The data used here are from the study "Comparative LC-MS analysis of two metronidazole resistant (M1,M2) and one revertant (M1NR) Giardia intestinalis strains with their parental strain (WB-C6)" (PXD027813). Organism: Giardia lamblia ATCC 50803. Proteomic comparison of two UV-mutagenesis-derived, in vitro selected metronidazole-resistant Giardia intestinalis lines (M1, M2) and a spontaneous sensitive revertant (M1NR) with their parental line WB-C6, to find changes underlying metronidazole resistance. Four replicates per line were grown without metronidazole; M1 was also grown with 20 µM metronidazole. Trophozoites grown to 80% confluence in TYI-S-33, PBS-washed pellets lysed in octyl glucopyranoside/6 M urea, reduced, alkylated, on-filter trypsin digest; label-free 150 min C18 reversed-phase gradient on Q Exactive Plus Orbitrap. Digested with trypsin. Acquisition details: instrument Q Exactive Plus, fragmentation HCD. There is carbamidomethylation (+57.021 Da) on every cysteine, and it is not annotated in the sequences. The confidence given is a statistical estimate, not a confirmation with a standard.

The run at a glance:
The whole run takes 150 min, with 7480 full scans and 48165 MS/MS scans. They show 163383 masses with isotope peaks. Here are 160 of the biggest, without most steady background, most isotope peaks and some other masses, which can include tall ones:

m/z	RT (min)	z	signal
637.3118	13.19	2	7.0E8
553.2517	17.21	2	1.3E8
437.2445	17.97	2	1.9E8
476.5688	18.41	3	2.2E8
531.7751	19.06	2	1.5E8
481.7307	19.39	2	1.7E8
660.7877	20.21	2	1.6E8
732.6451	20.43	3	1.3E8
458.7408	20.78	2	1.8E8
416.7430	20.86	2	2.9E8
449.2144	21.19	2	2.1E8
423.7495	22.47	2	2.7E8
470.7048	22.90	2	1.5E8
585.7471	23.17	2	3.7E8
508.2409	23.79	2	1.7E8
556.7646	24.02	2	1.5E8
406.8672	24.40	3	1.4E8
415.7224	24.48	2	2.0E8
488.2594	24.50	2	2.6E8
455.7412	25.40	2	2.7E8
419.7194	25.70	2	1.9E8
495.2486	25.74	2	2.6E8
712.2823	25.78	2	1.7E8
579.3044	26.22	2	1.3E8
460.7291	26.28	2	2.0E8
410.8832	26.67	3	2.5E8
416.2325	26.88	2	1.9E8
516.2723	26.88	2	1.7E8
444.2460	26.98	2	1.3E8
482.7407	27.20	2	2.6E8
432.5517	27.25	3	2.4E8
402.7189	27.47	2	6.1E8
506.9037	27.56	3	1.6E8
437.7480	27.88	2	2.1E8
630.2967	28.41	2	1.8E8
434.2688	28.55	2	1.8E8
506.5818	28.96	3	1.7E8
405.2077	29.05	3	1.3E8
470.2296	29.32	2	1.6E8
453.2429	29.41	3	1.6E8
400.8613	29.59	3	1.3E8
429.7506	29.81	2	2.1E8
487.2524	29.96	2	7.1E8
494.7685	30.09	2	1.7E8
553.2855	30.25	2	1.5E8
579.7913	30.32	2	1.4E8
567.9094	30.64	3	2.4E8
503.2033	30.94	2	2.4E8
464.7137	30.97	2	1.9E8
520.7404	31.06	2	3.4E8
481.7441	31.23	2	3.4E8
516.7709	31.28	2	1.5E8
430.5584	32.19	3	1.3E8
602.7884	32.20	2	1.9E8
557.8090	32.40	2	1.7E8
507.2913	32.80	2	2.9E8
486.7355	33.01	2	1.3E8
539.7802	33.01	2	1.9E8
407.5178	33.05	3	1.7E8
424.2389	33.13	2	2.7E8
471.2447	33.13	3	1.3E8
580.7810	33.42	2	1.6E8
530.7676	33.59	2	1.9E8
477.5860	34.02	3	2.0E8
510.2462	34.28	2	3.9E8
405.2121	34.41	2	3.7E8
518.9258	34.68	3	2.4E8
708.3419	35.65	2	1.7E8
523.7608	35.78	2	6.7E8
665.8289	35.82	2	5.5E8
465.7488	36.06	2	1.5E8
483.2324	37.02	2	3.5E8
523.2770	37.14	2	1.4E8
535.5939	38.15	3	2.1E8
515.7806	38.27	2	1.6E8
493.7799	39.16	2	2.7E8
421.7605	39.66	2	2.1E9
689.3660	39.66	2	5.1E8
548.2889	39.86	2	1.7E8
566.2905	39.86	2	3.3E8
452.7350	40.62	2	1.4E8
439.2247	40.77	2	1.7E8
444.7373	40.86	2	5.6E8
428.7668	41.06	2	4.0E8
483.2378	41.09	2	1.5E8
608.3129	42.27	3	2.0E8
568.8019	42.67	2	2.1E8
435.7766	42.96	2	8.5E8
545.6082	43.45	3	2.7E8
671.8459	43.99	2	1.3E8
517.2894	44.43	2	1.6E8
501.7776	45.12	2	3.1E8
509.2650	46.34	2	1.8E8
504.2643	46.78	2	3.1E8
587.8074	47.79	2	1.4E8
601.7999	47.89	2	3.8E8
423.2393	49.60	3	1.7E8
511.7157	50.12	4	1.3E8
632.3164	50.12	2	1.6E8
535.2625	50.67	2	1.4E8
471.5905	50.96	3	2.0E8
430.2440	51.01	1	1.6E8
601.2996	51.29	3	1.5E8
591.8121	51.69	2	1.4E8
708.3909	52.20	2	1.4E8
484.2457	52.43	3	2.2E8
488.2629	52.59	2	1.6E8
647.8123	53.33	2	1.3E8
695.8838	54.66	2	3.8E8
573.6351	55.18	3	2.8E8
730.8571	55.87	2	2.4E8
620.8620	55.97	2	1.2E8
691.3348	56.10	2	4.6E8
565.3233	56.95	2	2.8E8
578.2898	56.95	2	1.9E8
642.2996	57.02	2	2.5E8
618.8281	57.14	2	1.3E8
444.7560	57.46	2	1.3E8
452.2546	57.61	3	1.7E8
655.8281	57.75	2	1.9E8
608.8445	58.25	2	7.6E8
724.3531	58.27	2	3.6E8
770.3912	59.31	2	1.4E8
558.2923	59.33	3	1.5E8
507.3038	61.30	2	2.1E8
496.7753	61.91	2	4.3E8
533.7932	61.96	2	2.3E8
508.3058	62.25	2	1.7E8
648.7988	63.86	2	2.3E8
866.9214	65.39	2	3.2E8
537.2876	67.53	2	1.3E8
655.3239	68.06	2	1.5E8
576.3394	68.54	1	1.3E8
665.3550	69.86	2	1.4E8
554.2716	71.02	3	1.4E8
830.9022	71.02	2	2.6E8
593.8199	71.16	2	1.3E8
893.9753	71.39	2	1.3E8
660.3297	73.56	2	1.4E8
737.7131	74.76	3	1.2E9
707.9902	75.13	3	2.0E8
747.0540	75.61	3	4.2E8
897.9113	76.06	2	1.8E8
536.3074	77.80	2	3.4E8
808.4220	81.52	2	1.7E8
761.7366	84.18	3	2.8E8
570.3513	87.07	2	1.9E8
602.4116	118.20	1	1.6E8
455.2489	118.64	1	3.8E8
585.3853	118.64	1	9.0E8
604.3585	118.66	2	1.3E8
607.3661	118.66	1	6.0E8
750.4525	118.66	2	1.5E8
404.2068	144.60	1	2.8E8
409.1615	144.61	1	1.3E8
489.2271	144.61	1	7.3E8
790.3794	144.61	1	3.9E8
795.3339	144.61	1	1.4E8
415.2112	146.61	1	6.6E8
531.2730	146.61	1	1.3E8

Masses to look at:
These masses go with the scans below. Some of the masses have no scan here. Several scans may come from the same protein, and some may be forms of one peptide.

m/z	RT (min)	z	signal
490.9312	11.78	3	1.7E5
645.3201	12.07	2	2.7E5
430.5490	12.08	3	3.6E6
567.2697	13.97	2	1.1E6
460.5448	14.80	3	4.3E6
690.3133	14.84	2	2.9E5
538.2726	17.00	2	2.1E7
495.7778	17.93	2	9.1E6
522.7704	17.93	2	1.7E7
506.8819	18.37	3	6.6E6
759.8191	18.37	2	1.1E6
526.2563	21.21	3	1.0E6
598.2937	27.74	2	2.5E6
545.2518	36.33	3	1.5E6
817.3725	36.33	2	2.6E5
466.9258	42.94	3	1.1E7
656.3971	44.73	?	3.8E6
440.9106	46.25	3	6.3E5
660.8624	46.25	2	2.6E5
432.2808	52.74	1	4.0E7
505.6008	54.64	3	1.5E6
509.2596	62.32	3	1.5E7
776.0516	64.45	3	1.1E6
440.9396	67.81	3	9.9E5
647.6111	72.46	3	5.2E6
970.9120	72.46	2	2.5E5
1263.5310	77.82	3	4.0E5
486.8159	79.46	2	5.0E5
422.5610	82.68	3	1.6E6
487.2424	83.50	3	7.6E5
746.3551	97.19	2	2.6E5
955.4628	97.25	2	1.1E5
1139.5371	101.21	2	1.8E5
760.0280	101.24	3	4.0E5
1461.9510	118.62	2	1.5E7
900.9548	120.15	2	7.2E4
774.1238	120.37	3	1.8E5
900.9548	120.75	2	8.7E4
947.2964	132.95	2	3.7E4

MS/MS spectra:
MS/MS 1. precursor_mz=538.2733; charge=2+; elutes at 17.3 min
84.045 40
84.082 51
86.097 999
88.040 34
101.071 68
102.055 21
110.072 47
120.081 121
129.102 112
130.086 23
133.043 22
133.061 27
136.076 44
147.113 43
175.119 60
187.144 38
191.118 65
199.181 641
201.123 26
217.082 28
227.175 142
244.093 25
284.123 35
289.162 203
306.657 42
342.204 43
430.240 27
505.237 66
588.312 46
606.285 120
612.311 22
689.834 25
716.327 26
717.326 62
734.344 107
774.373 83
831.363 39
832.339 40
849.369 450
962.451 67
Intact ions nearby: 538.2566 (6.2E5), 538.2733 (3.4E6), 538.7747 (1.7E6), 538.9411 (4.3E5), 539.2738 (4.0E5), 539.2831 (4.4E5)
Ions assigned:
84.045  immonium Q-NH3
86.097  immonium L/I
88.040  immonium D
101.071  immonium Q
175.119  y1
199.181  a2
217.082  int. TD
227.175  b2
244.093  int. DQ
289.162  y2
342.204  b3
505.237  y4
606.285  y5
716.327  y6-H2O
734.344  y6
831.363  y7-H2O
832.339  y7-NH3
849.369  y7
962.451  y8
Candidate peptides:
#1 IIDQTTDNR (prob. 0.99)
From: peptidylprolyl isomerase (GL50803_0010570, A8BK50)

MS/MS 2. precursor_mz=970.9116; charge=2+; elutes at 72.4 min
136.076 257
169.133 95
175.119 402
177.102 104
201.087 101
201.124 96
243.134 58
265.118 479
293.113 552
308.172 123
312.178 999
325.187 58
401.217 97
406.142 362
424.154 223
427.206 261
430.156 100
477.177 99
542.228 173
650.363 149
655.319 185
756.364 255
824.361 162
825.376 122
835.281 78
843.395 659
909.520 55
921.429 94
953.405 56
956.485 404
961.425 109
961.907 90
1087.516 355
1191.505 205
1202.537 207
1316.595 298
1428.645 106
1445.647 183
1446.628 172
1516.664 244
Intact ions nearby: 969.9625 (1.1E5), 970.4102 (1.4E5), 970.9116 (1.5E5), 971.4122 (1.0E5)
Ions assigned:
136.076  immonium Y
175.119  y1
201.087  int. AE
201.124  int. LS
265.118  a2
293.113  b2
312.178  y2
406.142  b3-H2O
424.154  b3
427.206  y3
430.156  int. AEND
477.177  b4-H2O
542.228  y4
655.319  y5
756.364  y6
824.361  y14²⁺
825.376  y7-H2O
835.281  b7-H2O
843.395  y7
956.485  y8
961.425  parent-H2O²⁺
961.907  parent-NH3²⁺
1087.516  y9
1202.537  y10
1316.595  y11
1445.647  y12
1516.664  y13
Candidate peptides:
#1 EYMAENDMLSTLDDHR as its M+1 isotope (prob. 0.99)
From: peptidylprolyl isomerase (GL50803_0010570, A8BK50)

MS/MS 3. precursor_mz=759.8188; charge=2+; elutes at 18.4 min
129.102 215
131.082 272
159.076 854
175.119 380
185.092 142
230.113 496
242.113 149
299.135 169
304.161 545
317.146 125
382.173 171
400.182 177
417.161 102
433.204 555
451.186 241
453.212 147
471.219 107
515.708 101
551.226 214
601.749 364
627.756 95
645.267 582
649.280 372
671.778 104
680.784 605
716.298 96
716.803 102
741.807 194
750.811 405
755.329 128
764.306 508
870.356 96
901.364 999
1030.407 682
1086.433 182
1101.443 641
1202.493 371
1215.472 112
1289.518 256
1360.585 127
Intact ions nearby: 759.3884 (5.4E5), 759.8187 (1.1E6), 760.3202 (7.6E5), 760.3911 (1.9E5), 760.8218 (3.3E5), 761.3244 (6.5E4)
Ions assigned:
131.082  a2
159.076  b2
175.119  y1
230.113  b3
299.135  b4-H2O
304.161  y2
317.146  b4
400.182  b5-H2O
433.204  y3
451.186  y7²⁺
471.219  b6-H2O
515.708  y8²⁺
551.226  y9²⁺
601.749  y10²⁺
645.267  y11²⁺
649.280  y5
671.778  y12-H2O²⁺
680.784  y12²⁺
716.298  y13²⁺
716.803  y13²⁺ 13C
750.811  parent-H2O²⁺
755.329  b8
764.306  y6
870.356  b9
901.364  y7
1030.407  y8
1086.433  b11
1101.443  y9
1202.493  y10
1215.472  b12
1289.518  y11
Candidate peptides:
#1 SAASTAEHDTDEER (prob. 0.99)
From: Phospholipase B-like (GL50803_00115159, A8BET4)

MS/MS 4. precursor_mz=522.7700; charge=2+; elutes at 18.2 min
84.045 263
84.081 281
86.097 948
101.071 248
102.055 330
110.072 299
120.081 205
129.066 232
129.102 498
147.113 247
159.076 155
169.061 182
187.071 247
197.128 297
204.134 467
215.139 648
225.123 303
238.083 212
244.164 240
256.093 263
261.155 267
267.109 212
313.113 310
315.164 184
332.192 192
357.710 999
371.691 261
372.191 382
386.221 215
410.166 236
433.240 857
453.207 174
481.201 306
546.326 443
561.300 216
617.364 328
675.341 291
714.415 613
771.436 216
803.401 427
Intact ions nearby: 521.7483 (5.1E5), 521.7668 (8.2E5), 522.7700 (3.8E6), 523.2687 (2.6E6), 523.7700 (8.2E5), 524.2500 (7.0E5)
Ions assigned:
84.045  immonium E-H2O
84.081  immonium K-NH3
86.097  immonium L/I
101.071  immonium Q
102.055  a1
129.102  y1-H2O
147.113  y1
159.076  a2
169.061  b2-H2O
187.071  b2
197.128  int. LT-H2O
204.134  y2
215.139  int. LT
256.093  b3-H2O
313.113  b4-H2O
315.164  y3-NH3
332.192  y3
357.710  y7²⁺
386.221  y8²⁺
410.166  b5-H2O
433.240  y4
481.201  b6-H2O
546.326  y5
617.364  y6
714.415  y7
771.436  y8
Candidate peptides:
#1 EGSGPALTQGK (prob. 0.99)
From: peptidylprolyl isomerase (GL50803_0010570, A8BK50)

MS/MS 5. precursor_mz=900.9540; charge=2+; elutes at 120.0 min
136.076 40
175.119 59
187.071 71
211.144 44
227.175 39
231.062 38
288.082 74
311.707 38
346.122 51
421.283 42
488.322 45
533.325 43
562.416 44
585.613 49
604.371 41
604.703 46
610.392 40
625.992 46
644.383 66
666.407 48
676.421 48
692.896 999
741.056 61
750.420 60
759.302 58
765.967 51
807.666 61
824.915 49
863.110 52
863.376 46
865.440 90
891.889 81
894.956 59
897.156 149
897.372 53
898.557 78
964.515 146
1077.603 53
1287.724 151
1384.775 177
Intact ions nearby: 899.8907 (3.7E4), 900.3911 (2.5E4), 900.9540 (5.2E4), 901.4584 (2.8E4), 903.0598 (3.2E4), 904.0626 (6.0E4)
Ions assigned:
175.119  y1
187.071  int. GE
211.144  int. PL
227.175  int. LI
231.062  b2
288.082  b3
421.283  int. PPLI
488.322  y4
692.896  y12²⁺
750.420  y6
865.440  y7
964.515  y8
1077.603  y9
1287.724  y11
1384.775  y12
Candidate peptides:
#1 DDGEPPLIVDFDTLVR (prob. 0.99)
From: Uncharacterized protein (GL50803_009573, A8BWK0)

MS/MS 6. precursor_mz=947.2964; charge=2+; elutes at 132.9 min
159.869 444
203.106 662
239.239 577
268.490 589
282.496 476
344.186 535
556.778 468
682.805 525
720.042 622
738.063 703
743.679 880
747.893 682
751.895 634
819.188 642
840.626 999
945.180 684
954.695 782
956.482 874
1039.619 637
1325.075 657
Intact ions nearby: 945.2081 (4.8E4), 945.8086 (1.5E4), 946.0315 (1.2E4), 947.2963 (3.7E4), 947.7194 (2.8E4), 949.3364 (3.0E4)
Ions assigned: -
Candidate peptides: no peptide assigned

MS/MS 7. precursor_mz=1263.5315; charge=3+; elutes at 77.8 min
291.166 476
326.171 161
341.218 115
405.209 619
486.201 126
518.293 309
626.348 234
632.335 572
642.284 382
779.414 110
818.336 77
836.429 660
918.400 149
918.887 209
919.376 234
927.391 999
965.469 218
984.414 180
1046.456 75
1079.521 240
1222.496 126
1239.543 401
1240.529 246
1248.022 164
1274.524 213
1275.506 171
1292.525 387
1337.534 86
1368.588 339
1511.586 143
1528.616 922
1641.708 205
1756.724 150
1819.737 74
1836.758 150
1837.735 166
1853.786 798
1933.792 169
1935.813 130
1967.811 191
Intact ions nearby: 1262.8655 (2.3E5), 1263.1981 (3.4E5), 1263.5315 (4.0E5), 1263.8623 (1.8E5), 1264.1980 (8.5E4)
Ions assigned:
291.166  y3
326.171  int. PDI
341.218  b3
405.209  y4
486.201  int. PDIC
518.293  y5
626.348  b6
632.335  y6
779.414  y7
836.429  y8
918.400  y16-H2O²⁺
918.887  y16-NH3²⁺
927.391  y16²⁺
965.469  y9
984.414  y17²⁺
1046.456  y19-H2O²⁺
1079.521  y10
1239.543  y11
1248.022  y23²⁺
1274.524  b12-H2O
1275.506  b12-NH3
1292.525  b12
1368.588  y12
1511.586  y13-NH3
1528.616  y13
1641.708  y14
1756.724  y15
1819.737  b18
1836.758  y16-NH3
1853.786  y16
1933.792  b19
1967.811  y17
Candidate peptides:
#1 VQLN(deam)GISCGDSCPSNSAANPDICECNEGFNLNSGK as its M+2 isotope (prob. 0.90)
From: VSP with INR (GL50803_0038901, A0A644F024)

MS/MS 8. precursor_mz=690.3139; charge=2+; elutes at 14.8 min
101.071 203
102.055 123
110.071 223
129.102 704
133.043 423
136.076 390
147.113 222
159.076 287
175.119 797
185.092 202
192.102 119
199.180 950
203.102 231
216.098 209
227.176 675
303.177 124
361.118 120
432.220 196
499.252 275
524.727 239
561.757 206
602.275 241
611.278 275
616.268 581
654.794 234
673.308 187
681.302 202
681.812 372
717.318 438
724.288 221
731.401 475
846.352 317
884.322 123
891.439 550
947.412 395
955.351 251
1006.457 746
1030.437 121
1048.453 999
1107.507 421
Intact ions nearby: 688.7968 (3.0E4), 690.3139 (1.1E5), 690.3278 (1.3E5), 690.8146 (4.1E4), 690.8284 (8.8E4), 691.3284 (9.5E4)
Ions assigned:
102.055  immonium E
133.043  immonium C(cam)
159.076  b2
175.119  y1
602.275  y10-H2O²⁺
611.278  y10²⁺
654.794  y11²⁺
681.302  parent-H2O²⁺
731.401  y6
891.439  y7
1006.457  y8
1107.507  y9
Candidate peptides:
#1 ASNTDCGEELKR (prob. 0.99)
From: VSP with INR (GL50803_0038901, A0A644F024)

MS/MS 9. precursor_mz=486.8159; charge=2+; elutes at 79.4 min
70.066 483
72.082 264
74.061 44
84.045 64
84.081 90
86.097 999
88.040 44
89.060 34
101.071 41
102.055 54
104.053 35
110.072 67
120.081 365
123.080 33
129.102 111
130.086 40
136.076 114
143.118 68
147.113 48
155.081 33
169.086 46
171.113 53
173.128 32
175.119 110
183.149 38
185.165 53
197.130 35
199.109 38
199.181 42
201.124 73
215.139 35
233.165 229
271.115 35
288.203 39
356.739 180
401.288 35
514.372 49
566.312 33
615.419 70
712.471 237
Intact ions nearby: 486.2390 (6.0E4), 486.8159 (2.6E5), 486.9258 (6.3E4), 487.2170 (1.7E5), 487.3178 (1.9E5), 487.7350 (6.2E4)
Ions assigned:
70.066  immonium P
74.061  immonium T
86.097  immonium L/I
120.081  immonium F
171.113  int. PT-CO
175.119  y1
197.130  int. TL-H2O
199.109  int. PT
215.139  int. TL
233.165  a2
288.203  y2
356.739  y6²⁺
401.288  y3
514.372  y4
615.419  y5
712.471  y6
Candidate peptides:
#1 FIPTLILR (prob. 0.95)
From: Uncharacterized protein (GL50803_0014868, A8B7P0)

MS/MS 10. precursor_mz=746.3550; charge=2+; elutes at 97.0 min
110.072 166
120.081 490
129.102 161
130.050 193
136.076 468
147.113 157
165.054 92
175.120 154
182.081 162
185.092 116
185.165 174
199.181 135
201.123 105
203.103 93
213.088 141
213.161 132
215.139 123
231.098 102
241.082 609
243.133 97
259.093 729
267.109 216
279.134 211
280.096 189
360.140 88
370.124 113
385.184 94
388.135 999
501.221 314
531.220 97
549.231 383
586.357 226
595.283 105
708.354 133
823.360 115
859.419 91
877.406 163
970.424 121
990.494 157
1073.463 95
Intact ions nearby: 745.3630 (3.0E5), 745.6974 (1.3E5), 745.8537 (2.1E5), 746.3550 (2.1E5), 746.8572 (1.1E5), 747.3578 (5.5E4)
Ions assigned: -
Candidate peptides: unidentified

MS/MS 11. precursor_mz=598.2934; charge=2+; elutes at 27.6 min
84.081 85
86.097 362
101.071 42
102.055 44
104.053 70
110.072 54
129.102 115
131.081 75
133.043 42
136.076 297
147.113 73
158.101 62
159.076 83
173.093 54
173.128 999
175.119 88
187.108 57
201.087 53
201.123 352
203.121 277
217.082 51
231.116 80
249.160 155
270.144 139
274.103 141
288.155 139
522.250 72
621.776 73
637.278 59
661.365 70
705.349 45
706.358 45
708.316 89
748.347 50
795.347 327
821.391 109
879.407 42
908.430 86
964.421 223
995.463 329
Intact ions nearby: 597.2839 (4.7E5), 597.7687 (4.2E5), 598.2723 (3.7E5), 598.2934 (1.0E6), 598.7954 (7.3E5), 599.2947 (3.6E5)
Ions assigned:
84.081  immonium K-NH3
86.097  immonium L/I
129.102  y1-H2O
131.081  int. SA-CO
147.113  y1
159.076  int. SA
173.128  a2
201.123  b2
270.144  b3-H2O
274.103  int. SAD
288.155  b3
522.250  y5
637.278  y6
708.316  y7
795.347  y8
908.430  y9
995.463  y10
Candidate peptides:
#1 SISLSADNSSSK (prob. 0.99)
From: peptidylprolyl isomerase (GL50803_0010570, A8BK50)

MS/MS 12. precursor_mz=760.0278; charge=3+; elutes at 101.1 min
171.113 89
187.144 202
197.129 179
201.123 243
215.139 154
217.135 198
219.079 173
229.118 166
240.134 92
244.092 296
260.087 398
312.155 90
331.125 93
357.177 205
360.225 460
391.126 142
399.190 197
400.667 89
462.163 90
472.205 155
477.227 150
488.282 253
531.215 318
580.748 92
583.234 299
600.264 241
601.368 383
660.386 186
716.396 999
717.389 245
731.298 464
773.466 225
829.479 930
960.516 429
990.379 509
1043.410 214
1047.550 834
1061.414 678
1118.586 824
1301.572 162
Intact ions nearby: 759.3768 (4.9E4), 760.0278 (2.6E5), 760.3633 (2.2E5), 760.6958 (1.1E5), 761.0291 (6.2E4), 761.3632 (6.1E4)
Ions assigned:
171.113  int. AV
201.123  int. DI-CO
219.079  int. MS
229.118  int. DI
244.092  b2
260.087  int. SGD
331.125  int. SGDA
357.177  b3
360.225  y3
391.126  int. MSGD
472.205  b4
488.282  y4
583.234  b6-NH3
600.264  b6
601.368  y5
716.396  y6
731.298  b7
829.479  y7
960.516  y8
990.379  b10
1043.410  b11-H2O
1047.550  y9
1061.414  b11
1118.586  y10
Candidate peptides:
#1 QDIDGAMSGDAVASMLDLQNVK (prob. 0.99)
From: ADP-ribosylation factor (GL50803_0013930, A8BCC2)

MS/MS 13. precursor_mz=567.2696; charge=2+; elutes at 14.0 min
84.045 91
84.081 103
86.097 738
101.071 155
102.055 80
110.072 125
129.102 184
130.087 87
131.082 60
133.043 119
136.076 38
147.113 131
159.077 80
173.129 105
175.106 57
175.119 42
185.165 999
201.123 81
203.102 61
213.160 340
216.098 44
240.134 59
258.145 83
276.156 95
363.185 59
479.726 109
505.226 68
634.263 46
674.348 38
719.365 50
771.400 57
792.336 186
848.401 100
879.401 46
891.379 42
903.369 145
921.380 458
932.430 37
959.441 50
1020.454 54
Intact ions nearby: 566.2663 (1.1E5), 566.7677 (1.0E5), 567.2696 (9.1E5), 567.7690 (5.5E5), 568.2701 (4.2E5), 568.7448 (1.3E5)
Ions assigned:
84.045  immonium E-H2O
84.081  immonium K-NH3
86.097  immonium L/I
102.055  immonium E
129.102  y1-H2O
130.087  y1-NH3
131.082  int. GT-CO
147.113  y1
159.077  int. GT
185.165  a2
213.160  b2
258.145  y2-H2O
276.156  y2
505.226  y4
634.263  y5
792.336  y7
903.369  y8-H2O
921.380  y8
1020.454  y9
Candidate peptides:
#1 LVEGTENDEK (prob. 0.99)
From: Phospholipase B-like (GL50803_00115159, A8BET4)

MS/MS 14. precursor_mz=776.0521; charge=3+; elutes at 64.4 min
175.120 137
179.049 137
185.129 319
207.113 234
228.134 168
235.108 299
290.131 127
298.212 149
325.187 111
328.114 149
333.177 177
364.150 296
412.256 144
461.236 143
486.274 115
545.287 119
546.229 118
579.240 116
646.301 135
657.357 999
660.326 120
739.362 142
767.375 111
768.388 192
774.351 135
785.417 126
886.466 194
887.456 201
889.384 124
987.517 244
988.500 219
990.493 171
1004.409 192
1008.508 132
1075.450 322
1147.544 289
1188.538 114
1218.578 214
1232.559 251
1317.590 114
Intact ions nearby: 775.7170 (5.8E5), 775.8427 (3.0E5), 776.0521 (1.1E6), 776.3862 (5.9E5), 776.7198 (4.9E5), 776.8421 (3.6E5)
Ions assigned:
185.129  b2
228.134  int. IN
298.212  b3
325.187  int. INP
328.114  int. PDD
333.177  y3
412.256  b4
461.236  y4
657.357  y6
739.362  b7
768.388  y7-NH3
785.417  y7
886.466  y8
987.517  y9
990.493  b10-H2O
1008.508  b10
1147.544  y10
1218.578  y11
Candidate peptides:
#1 ALINPDDPATVACTTQPVQGEK as its M+1 isotope (prob. 0.99)
From: Phospholipase B-like (GL50803_00115159, A8BET4)

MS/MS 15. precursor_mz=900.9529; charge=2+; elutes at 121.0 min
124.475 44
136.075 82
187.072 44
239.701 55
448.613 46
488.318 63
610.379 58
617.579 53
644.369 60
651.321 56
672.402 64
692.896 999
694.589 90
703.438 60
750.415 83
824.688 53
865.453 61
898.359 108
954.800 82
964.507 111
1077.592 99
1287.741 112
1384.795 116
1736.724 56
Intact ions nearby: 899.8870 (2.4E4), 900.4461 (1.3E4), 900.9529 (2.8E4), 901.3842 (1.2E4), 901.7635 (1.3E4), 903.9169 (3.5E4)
Same precursor as scan 5. The peaks in common include that scan's y4, y6, y7, y8, y9, y11, y12 and y12²⁺.
Ions assigned:
187.072  int. GE
488.318  y4
644.369  y11²⁺
692.896  y12²⁺
750.415  y6
865.453  y7
964.507  y8
1077.592  y9
1287.741  y11
1384.795  y12
Candidate peptides:
#1 DDGEPPLIVDFDTLVR (prob. 0.90)
From: Uncharacterized protein (GL50803_009573, A8BWK0)

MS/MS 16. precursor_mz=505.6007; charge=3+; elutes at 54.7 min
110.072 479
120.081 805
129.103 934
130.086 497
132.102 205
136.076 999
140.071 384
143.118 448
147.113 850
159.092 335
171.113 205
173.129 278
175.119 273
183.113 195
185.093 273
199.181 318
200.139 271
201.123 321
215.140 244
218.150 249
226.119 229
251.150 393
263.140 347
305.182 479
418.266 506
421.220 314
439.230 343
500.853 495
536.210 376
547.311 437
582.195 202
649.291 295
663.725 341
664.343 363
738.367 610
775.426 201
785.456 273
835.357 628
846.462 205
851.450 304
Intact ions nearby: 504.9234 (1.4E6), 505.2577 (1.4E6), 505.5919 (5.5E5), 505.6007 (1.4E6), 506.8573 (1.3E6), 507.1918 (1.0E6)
Ions assigned:
110.072  immonium H
120.081  immonium F
129.103  y1-H2O
130.086  y1-NH3
147.113  y1
251.150  b2
421.220  b4-H2O
439.230  b4
664.343  b6
738.367  y6
851.450  y7
Candidate peptides:
#1 IHSTPQLSDEFIK (prob. 0.90)
From: Uncharacterized protein (GL50803_009573, A8BWK0)

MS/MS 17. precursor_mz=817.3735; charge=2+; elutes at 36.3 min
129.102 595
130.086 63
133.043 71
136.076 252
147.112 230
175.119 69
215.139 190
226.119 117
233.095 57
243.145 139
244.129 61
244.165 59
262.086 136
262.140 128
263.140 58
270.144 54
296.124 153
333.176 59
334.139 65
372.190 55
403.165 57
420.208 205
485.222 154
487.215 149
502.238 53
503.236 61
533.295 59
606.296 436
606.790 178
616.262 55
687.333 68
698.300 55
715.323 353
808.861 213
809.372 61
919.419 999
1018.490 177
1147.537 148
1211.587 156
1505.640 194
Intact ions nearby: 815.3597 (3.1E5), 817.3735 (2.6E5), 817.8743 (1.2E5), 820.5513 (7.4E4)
Ions assigned:
129.102  y1-H2O
130.086  y1-NH3
133.043  immonium C(cam)
147.112  y1
226.119  b2-NH3
243.145  b2
244.129  y2-H2O
262.140  y2
333.176  y3
372.190  b3
403.165  int. CEL
420.208  y4
487.215  b4
533.295  y5
616.262  b5
687.333  a6
698.300  b6-NH3
715.323  b6
808.861  parent-NH3²⁺
919.419  y8
1018.490  y9
1147.537  y10
1505.640  y13
Candidate peptides:
#1 KNEDEVPCELSADK (prob. 0.99)
From: Uncharacterized protein (GL50803_009573, A8BWK0)

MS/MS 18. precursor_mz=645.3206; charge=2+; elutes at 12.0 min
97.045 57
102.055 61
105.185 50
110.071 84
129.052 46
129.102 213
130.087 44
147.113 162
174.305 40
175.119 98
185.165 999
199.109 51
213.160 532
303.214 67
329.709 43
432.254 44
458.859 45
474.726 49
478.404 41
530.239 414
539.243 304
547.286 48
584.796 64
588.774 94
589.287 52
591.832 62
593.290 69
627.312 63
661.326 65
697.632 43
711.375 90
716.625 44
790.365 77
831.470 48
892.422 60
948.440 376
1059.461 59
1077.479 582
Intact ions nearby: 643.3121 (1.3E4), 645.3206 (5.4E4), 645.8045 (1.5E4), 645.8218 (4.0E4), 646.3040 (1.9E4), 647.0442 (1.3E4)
Compared with scan 13, this peptide measures about 156.10 Da heavier. Shared peaks include that scan's b2. Moved by the same mass: that scan's y1 to 303.214 (y2 here), y2 to 432.254 (y3 here), y4 to 661.326 (y5 here), y5 to 790.365 (y6 here), y7 to 948.440 (y8 here).
Ions assigned:
102.055  immonium E
175.119  y1
185.165  a2
213.160  b2
303.214  y2
432.254  y3
474.726  y8²⁺
530.239  y9-H2O²⁺
539.243  y9²⁺
547.286  y4
588.774  y10²⁺
661.326  y5
790.365  y6
948.440  y8
1059.461  y9-H2O
1077.479  y9
Candidate peptides:
#1 LVEGTENDEKR (prob. 0.99)
From: Phospholipase B-like (GL50803_00115159, A8BET4)

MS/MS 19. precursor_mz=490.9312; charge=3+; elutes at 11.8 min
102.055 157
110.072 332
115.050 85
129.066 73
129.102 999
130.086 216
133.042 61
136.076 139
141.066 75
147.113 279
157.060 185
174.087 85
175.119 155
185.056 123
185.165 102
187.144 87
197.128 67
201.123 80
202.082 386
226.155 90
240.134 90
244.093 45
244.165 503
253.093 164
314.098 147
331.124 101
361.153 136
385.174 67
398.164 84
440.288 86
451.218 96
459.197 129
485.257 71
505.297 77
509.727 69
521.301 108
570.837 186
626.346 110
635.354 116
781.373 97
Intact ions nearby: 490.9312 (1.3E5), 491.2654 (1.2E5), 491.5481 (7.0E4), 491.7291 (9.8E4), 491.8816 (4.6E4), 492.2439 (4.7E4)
Ions assigned:
102.055  immonium E
129.102  y1-H2O
130.086  y1-NH3
147.113  y1
174.087  a2
185.056  b2-NH3
197.128  int. PV
201.123  int. VT
202.082  b2
226.155  y2-H2O
244.093  int. NE
244.165  y2
314.098  b3-NH3
331.124  b3
440.288  y4
485.257  parent-NH3³⁺
521.301  y9²⁺
570.837  y10²⁺
626.346  y11-H2O²⁺
635.354  y11²⁺
Candidate peptides:
#1 SNEVTKEDKPVPK (prob. 0.99)
From: peptidylprolyl isomerase (GL50803_0010570, A8BK50)

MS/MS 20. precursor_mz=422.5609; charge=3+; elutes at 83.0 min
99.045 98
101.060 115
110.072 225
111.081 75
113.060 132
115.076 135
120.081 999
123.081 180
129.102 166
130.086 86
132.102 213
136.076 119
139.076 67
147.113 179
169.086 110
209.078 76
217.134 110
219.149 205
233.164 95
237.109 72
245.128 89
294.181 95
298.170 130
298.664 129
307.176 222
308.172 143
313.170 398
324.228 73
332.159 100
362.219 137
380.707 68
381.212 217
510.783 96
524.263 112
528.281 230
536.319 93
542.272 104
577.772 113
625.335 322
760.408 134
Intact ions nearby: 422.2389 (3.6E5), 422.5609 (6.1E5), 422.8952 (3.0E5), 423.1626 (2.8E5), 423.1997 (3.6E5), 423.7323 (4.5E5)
Ions assigned:
110.072  immonium H
120.081  immonium F
129.102  y1-H2O
130.086  y1-NH3
147.113  y1
217.134  int. PF-CO
245.128  int. PF
294.181  y2
308.172  b3
313.170  y5²⁺
332.159  int. PFS
381.212  y3
524.263  b5-H2O
528.281  y4
542.272  b5
625.335  y5
Candidate peptides:
#1 GLHFSVPFSFK (prob. 0.99)
From: peptidylprolyl isomerase (GL50803_0010570, A8BK50)

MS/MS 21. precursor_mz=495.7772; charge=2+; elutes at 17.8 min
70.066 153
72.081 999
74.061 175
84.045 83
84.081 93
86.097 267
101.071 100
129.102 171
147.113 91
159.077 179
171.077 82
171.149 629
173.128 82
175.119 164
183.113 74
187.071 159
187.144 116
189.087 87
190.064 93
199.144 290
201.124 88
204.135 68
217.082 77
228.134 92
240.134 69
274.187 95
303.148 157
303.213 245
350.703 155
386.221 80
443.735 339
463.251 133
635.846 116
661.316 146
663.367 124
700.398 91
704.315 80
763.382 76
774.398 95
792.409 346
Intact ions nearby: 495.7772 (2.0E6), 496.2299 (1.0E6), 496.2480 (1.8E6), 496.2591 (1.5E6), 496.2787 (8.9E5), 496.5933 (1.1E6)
Ions assigned:
72.081  immonium V
74.061  immonium T
84.045  immonium E-H2O
84.081  immonium K-NH3
129.102  y1-H2O
147.113  y1
159.077  int. GT
171.149  a2
173.128  int. TV-CO
183.113  int. TV-H2O
199.144  b2
201.124  int. TV
204.135  y2
463.251  y5
663.367  y7
774.398  y8-H2O
792.409  y8
Candidate peptides:
#1 VVETVGTTGK (prob. 0.99)
From: ADP-ribosylation factor (GL50803_0013930, A8BCC2)

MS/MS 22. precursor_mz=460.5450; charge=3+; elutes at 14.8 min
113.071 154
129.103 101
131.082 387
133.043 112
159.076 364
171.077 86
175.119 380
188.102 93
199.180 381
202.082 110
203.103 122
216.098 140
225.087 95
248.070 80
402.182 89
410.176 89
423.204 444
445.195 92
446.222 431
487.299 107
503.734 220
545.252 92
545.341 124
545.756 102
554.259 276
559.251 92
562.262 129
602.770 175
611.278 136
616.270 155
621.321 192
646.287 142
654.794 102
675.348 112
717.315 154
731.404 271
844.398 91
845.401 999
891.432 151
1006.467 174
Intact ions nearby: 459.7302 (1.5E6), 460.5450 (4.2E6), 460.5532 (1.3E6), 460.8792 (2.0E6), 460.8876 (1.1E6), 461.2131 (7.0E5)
The same neutral mass as scan 8, at another charge and at about the same time. Recurring here: scan 8's b2, y1, y6, y7, y8, y10²⁺ and y11²⁺.
Ions assigned:
131.082  a2
133.043  immonium C(cam)
159.076  b2
175.119  y1
188.102  int. NT-CO
202.082  int. SN
216.098  int. NT
446.222  y7²⁺
503.734  y8²⁺
545.252  y9-H2O²⁺
545.341  y4
545.756  y9-H2O²⁺ 13C
554.259  y9²⁺
602.770  y10-NH3²⁺
611.278  y10²⁺
646.287  y11-NH3²⁺
654.794  y11²⁺
731.404  y6
891.432  y7
1006.467  y8
Candidate peptides:
#1 ASNTDCGEELKR (prob. 0.99)
From: VSP with INR (GL50803_0038901, A0A644F024)

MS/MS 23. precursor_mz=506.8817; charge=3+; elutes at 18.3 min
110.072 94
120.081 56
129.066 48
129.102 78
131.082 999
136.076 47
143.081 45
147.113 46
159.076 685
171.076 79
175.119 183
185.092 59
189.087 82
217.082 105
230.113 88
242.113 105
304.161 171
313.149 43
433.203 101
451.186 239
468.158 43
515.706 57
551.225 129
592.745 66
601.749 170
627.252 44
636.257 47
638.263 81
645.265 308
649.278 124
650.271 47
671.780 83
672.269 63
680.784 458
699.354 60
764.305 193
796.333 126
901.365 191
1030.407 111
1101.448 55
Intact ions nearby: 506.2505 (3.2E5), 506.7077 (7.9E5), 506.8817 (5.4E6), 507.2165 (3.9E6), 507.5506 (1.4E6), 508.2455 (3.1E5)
Same neutral mass as scan 3, in a different charge state and at about the same time. The peaks in common include that scan's y7²⁺, y8, y8²⁺, y9, y9²⁺, y10²⁺, y11²⁺ and y12²⁺.
Ions assigned:
110.072  immonium H
131.082  a2
143.081  int. AA
159.076  b2
171.076  int. ST-H2O
175.119  y1
189.087  int. ST
217.082  int. DT
230.113  b3
304.161  y2
433.203  y3
451.186  y7²⁺
515.706  y8²⁺
551.225  y9²⁺
592.745  y10-H2O²⁺
601.749  y10²⁺
636.257  y11-H2O²⁺
645.265  y11²⁺
649.278  y5
671.780  y12-H2O²⁺
672.269  y12-NH3²⁺
680.784  y12²⁺
764.305  y6
901.365  y7
1030.407  y8
1101.448  y9
Candidate peptides:
#1 SAASTAEHDTDEER (prob. 0.99)
From: Phospholipase B-like (GL50803_00115159, A8BET4)

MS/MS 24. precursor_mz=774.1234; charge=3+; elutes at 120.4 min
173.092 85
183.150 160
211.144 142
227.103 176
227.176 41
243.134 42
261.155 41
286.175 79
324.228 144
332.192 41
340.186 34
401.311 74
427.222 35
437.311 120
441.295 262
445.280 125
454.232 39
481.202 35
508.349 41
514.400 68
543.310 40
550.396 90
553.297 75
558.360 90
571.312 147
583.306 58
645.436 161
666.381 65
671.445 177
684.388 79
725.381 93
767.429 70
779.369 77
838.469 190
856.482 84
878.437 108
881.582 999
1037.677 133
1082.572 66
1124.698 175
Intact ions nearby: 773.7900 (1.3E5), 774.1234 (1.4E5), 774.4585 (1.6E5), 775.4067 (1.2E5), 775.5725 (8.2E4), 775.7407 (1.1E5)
Ions assigned:
173.092  b2
183.150  int. PI-CO
211.144  int. PI
227.103  int. PE
227.176  int. IL
243.134  int. LE
261.155  y2
286.175  b3
324.228  int. PIL
332.192  y3
340.186  int. PEL
427.222  int. PELS
437.311  int. PILI
441.295  y8²⁺
445.280  y4
454.232  b5-H2O
543.310  a6
550.396  int. PILIL
553.297  b6-H2O
558.360  y5
571.312  b6
583.306  int. PELSGV
666.381  b7-H2O
671.445  y6
684.388  b7
767.429  b8-H2O
838.469  b9-H2O
856.482  b9
881.582  y8
1037.677  y10
1082.572  b11
1124.698  y11
Candidate peptides:
#1 TALEGVLTAPELSGVPILILANK as its M+1 isotope (prob. 0.99)
From: ADP-ribosylation factor (GL50803_0013930, A8BCC2)

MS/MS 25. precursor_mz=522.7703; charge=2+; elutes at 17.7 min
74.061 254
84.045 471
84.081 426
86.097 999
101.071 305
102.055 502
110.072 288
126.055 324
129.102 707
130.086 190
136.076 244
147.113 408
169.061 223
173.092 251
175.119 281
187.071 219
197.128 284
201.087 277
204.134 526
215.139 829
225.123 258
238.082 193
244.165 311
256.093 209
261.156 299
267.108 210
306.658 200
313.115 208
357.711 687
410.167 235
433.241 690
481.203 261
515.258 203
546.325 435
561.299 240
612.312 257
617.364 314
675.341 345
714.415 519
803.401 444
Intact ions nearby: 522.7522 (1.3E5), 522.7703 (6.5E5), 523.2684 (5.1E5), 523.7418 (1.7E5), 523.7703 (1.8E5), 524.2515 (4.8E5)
Same precursor as scan 4. The peaks in common include scan 4's b2, y1, y2, y4, y5, y6, y7 and y7²⁺.
Ions assigned:
74.061  immonium T
84.045  immonium E-H2O
84.081  immonium K-NH3
86.097  immonium L/I
101.071  immonium Q
102.055  a1
129.102  y1-H2O
130.086  y1-NH3
147.113  y1
169.061  b2-H2O
187.071  b2
197.128  int. LT-H2O
204.134  y2
215.139  int. LT
256.093  b3-H2O
313.115  b4-H2O
357.711  y7²⁺
410.167  b5-H2O
433.241  y4
481.203  b6-H2O
546.325  y5
617.364  y6
714.415  y7
Candidate peptides:
#1 EGSGPALTQGK (prob. 0.99)
From: peptidylprolyl isomerase (GL50803_0010570, A8BK50)

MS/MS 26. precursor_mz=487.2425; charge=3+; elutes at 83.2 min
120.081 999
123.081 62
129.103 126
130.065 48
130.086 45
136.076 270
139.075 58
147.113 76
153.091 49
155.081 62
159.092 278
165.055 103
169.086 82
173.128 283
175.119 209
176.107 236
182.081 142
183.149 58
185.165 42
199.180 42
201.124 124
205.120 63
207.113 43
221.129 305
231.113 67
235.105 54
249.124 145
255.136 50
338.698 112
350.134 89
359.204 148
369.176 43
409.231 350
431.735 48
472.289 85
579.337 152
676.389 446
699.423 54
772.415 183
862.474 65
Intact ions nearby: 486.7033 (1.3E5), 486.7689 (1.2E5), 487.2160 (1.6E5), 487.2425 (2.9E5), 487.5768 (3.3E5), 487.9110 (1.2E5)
Ions assigned:
120.081  immonium F
155.081  int. PG
159.092  immonium W
175.119  y1
205.120  y3²⁺
221.129  a2
231.113  b2-H2O
249.124  b2
338.698  y6²⁺
350.134  int. FSD
409.231  y3
431.735  y7²⁺
579.337  y5
676.389  y6
862.474  y7
Candidate peptides:
#1 FTFSDWPGLPHR (prob. 0.99)
From: Phospholipase B-like (GL50803_00115159, A8BET4)

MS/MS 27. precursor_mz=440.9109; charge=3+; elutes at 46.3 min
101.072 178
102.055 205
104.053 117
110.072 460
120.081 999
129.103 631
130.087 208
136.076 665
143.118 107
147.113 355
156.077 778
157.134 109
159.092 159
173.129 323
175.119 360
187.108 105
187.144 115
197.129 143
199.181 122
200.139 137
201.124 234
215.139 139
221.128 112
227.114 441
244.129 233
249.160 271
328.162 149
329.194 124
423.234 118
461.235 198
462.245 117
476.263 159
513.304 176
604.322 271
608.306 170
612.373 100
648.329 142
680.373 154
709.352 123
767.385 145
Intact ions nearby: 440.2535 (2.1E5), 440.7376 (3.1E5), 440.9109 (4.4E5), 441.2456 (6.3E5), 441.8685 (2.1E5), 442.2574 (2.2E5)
Ions assigned:
102.055  immonium E
120.081  immonium F
129.103  y1-H2O
130.087  y1-NH3
147.113  y1
200.139  b2
201.124  y2-NH3
461.235  y5
513.304  b5
608.306  y6
612.373  b6
709.352  y7
Candidate peptides:
#1 KAELAVTFGDAAK (prob. 0.99)
From: peptidylprolyl isomerase (GL50803_0010570, A8BK50)

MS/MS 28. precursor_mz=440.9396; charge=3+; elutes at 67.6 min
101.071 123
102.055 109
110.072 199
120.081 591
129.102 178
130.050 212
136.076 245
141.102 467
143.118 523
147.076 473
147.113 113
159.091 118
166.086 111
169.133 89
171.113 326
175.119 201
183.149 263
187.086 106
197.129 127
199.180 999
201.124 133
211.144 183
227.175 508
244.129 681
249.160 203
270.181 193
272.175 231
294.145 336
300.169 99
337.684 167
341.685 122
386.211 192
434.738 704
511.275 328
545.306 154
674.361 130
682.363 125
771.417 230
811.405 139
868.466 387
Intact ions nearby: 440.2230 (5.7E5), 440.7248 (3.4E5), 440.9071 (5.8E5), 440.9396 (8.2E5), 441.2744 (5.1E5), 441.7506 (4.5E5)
Ions assigned:
110.072  immonium H
129.102  y1-H2O
136.076  immonium Y
147.113  y1
199.180  a2
227.175  b2
337.684  y6²⁺
386.211  y7²⁺
434.738  y8²⁺
674.361  y6
771.417  y7
868.466  y8
Candidate peptides:
#1 ILIIPPHLGYGK (prob. 0.90)
From: peptidylprolyl isomerase (GL50803_0010570, A8BK50)

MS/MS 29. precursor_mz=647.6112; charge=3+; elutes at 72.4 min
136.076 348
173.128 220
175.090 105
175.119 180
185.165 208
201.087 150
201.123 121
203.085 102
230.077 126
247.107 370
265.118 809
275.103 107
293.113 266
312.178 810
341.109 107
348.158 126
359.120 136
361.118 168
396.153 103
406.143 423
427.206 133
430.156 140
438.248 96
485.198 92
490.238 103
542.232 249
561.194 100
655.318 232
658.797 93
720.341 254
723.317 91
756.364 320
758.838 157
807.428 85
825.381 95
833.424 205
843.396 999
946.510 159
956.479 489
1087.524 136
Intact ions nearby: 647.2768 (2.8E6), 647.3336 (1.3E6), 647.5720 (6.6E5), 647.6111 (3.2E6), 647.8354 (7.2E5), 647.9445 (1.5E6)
Ions assigned:
136.076  immonium Y
173.128  int. LS-CO
175.090  int. MA-CO
175.119  y1
201.087  int. AE
201.123  int. LS
203.085  int. MA
230.077  int. ND
265.118  a2
275.103  b2-H2O
293.113  b2
312.178  y2
341.109  int. END-H2O
359.120  int. END
361.118  int. NDM
406.143  b3-H2O
427.206  y3
430.156  int. AEND
542.232  y4
655.318  y5
658.797  y11²⁺
723.317  y12²⁺
756.364  y6
758.838  y13²⁺
825.381  y7-H2O
843.396  y7
956.479  y8
1087.524  y9
Candidate peptides:
#1 EYMAENDMLSTLDDHR as its M+1 isotope (prob. 0.99)
From: peptidylprolyl isomerase (GL50803_0010570, A8BK50)

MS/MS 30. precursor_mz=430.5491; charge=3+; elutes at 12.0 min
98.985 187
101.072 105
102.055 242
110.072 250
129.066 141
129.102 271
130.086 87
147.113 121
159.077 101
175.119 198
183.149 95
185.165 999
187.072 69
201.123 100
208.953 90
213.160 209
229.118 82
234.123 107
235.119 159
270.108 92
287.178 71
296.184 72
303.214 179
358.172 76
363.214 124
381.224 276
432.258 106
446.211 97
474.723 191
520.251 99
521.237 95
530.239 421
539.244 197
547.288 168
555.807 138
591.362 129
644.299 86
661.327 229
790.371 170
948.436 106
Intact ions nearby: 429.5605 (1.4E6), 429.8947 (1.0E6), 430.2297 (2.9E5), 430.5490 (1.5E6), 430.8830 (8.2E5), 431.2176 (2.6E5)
The same neutral mass as scan 18, in a different charge state and at about the same time. Shared peaks include scan 18's y2, y3, y4, y5, y6, y8, y8²⁺ and y9²⁺.
Ions assigned:
102.055  immonium E
159.077  int. GT
175.119  y1
185.165  a2
187.072  int. EG
201.123  int. VE-CO
213.160  b2
229.118  int. VE
303.214  y2
432.258  y3
446.211  y7²⁺
474.723  y8²⁺
530.239  y9-H2O²⁺
539.244  y9²⁺
547.288  y4
644.299  y5-NH3
661.327  y5
790.371  y6
948.436  y8
Candidate peptides:
#1 LVEGTENDEKR (prob. 0.99)
From: Phospholipase B-like (GL50803_00115159, A8BET4)

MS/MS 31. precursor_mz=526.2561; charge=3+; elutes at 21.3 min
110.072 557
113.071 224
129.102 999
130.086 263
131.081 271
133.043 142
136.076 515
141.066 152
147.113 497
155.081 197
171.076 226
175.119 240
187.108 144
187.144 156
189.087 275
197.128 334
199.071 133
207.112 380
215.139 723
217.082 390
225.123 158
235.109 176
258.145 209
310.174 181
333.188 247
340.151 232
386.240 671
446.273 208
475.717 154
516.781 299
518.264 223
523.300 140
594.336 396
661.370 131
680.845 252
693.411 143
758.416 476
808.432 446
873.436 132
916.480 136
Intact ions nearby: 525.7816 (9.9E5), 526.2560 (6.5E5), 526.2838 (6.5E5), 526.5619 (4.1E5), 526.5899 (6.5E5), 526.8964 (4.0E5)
Ions assigned:
175.119  y1
189.087  a2
199.071  b2-H2O
217.082  b2
333.188  y3
446.273  y4
661.370  y7
680.845  y14²⁺
758.416  y8
873.436  y9
Candidate peptides:
#1 TDSASNKDPGSAIASR (prob. 0.90)
From: Phospholipase B-like (GL50803_00115159, A8BET4)

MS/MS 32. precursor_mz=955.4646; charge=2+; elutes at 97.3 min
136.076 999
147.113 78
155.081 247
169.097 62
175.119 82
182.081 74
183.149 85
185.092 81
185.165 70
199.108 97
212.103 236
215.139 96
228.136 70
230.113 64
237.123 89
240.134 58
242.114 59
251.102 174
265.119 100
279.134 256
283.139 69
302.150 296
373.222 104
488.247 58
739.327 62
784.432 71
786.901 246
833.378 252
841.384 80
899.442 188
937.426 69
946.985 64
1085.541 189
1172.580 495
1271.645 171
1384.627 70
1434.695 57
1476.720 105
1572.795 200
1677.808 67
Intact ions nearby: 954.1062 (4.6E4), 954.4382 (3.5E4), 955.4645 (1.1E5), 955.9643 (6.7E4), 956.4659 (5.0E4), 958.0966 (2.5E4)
Ions assigned:
136.076  immonium Y
147.113  y1
155.081  int. PG
251.102  int. SY
302.150  int. PGF
488.247  int. PGFVS
784.432  y6
786.901  y14²⁺
899.442  y7
1085.541  y9
1172.580  y10
1271.645  y11
1572.795  y14
Candidate peptides:
#1 SSYPGFVSSVDDFYIVK (prob. 0.90)
From: Phospholipase B-like (GL50803_00115159, A8BET4)

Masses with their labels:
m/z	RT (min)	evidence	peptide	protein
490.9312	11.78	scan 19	SNEVTKEDKPVPK	peptidylprolyl isomerase (A8BK50)
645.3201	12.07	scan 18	LVEGTENDEKR	Phospholipase B-like (A8BET4)
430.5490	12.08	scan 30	LVEGTENDEKR	Phospholipase B-like (A8BET4)
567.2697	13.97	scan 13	LVEGTENDEK	Phospholipase B-like (A8BET4)
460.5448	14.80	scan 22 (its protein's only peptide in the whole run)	ASNTDCGEELKR	VSP with INR (A0A644F024) (rests on one peptide)
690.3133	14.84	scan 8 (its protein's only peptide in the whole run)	ASNTDCGEELKR	VSP with INR (A0A644F024) (rests on one peptide)
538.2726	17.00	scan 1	IIDQTTDNR	peptidylprolyl isomerase (A8BK50)
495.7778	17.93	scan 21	VVETVGTTGK	ADP-ribosylation factor (A8BCC2)
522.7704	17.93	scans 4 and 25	EGSGPALTQGK	peptidylprolyl isomerase (A8BK50)
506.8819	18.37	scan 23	SAASTAEHDTDEER	Phospholipase B-like (A8BET4)
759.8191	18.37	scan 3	SAASTAEHDTDEER	Phospholipase B-like (A8BET4)
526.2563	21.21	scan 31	TDSASNKDPGSAIASR	Phospholipase B-like (A8BET4)
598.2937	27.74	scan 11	SISLSADNSSSK	peptidylprolyl isomerase (A8BK50)
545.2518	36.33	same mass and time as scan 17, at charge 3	KNEDEVPCELSADK	Uncharacterized protein (A8BWK0)
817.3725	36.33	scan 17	KNEDEVPCELSADK	Uncharacterized protein (A8BWK0)
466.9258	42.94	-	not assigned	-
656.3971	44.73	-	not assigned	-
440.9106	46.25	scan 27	KAELAVTFGDAAK	peptidylprolyl isomerase (A8BK50)
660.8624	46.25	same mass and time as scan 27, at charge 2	KAELAVTFGDAAK	peptidylprolyl isomerase (A8BK50)
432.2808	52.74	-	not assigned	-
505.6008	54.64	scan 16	IHSTPQLSDEFIK	Uncharacterized protein (A8BWK0)
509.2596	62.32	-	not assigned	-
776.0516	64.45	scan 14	ALINPDDPATVACTTQPVQGEK as its M+1 isotope	Phospholipase B-like (A8BET4)
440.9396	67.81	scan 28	ILIIPPHLGYGK	peptidylprolyl isomerase (A8BK50)
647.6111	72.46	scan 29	EYMAENDMLSTLDDHR as its M+1 isotope	peptidylprolyl isomerase (A8BK50)
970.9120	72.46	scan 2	EYMAENDMLSTLDDHR as its M+1 isotope	peptidylprolyl isomerase (A8BK50)
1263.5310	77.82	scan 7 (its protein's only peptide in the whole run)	VQLN(deam)GISCGDSCPSNSAANPDICECNEGFNLNSGK as its M+2 isotope	VSP with INR (A0A644F024) (rests on one peptide)
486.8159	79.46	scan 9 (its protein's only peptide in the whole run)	FIPTLILR	Uncharacterized protein (A8B7P0) (rests on one peptide)
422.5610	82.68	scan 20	GLHFSVPFSFK	peptidylprolyl isomerase (A8BK50)
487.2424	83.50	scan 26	FTFSDWPGLPHR	Phospholipase B-like (A8BET4)
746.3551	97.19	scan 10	not assigned	-
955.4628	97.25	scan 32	SSYPGFVSSVDDFYIVK	Phospholipase B-like (A8BET4)
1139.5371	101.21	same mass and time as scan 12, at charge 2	QDIDGAMSGDAVASMLDLQNVK	ADP-ribosylation factor (A8BCC2)
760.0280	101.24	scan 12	QDIDGAMSGDAVASMLDLQNVK	ADP-ribosylation factor (A8BCC2)
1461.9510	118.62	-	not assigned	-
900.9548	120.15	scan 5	DDGEPPLIVDFDTLVR	Uncharacterized protein (A8BWK0)
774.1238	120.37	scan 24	TALEGVLTAPELSGVPILILANK as its M+1 isotope	ADP-ribosylation factor (A8BCC2)
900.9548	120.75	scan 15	DDGEPPLIVDFDTLVR	Uncharacterized protein (A8BWK0)
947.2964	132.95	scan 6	not assigned	-

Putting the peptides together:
- Scans 1, 2, 4, 11, 19, 20, 25, 27, 28 and 29: 8 peptides of peptidylprolyl isomerase (GL50803_0010570, A8BK50). These scans cover residues 43-53, 75-86, 158-173, 209-234, 256-266, 283-291 and 320-331 of its 354 residues.
- Scans 3, 13, 14, 18, 23, 26, 30, 31 and 32: 7 peptides of Phospholipase B-like (GL50803_00115159, A8BET4). These scans cover residues 58-71, 264-280, 468-483, 534-545 and 611-643 of its 644 residues.
- Scans 5, 15, 16 and 17: 3 peptides of Uncharacterized protein (GL50803_009573, A8BWK0). These scans cover residues 29-44, 360-372 and 635-648 of its 769 residues.
- Scans 7, 8 and 22: 2 peptides of VSP with INR (GL50803_0038901, A0A644F024). These scans cover residues 25-36 and 61-95 of its 1937 residues.
- Scans 12, 21 and 24: 3 peptides of ADP-ribosylation factor (GL50803_0013930, A8BCC2). These scans cover residues 107-151 and 157-166 of its 187 residues.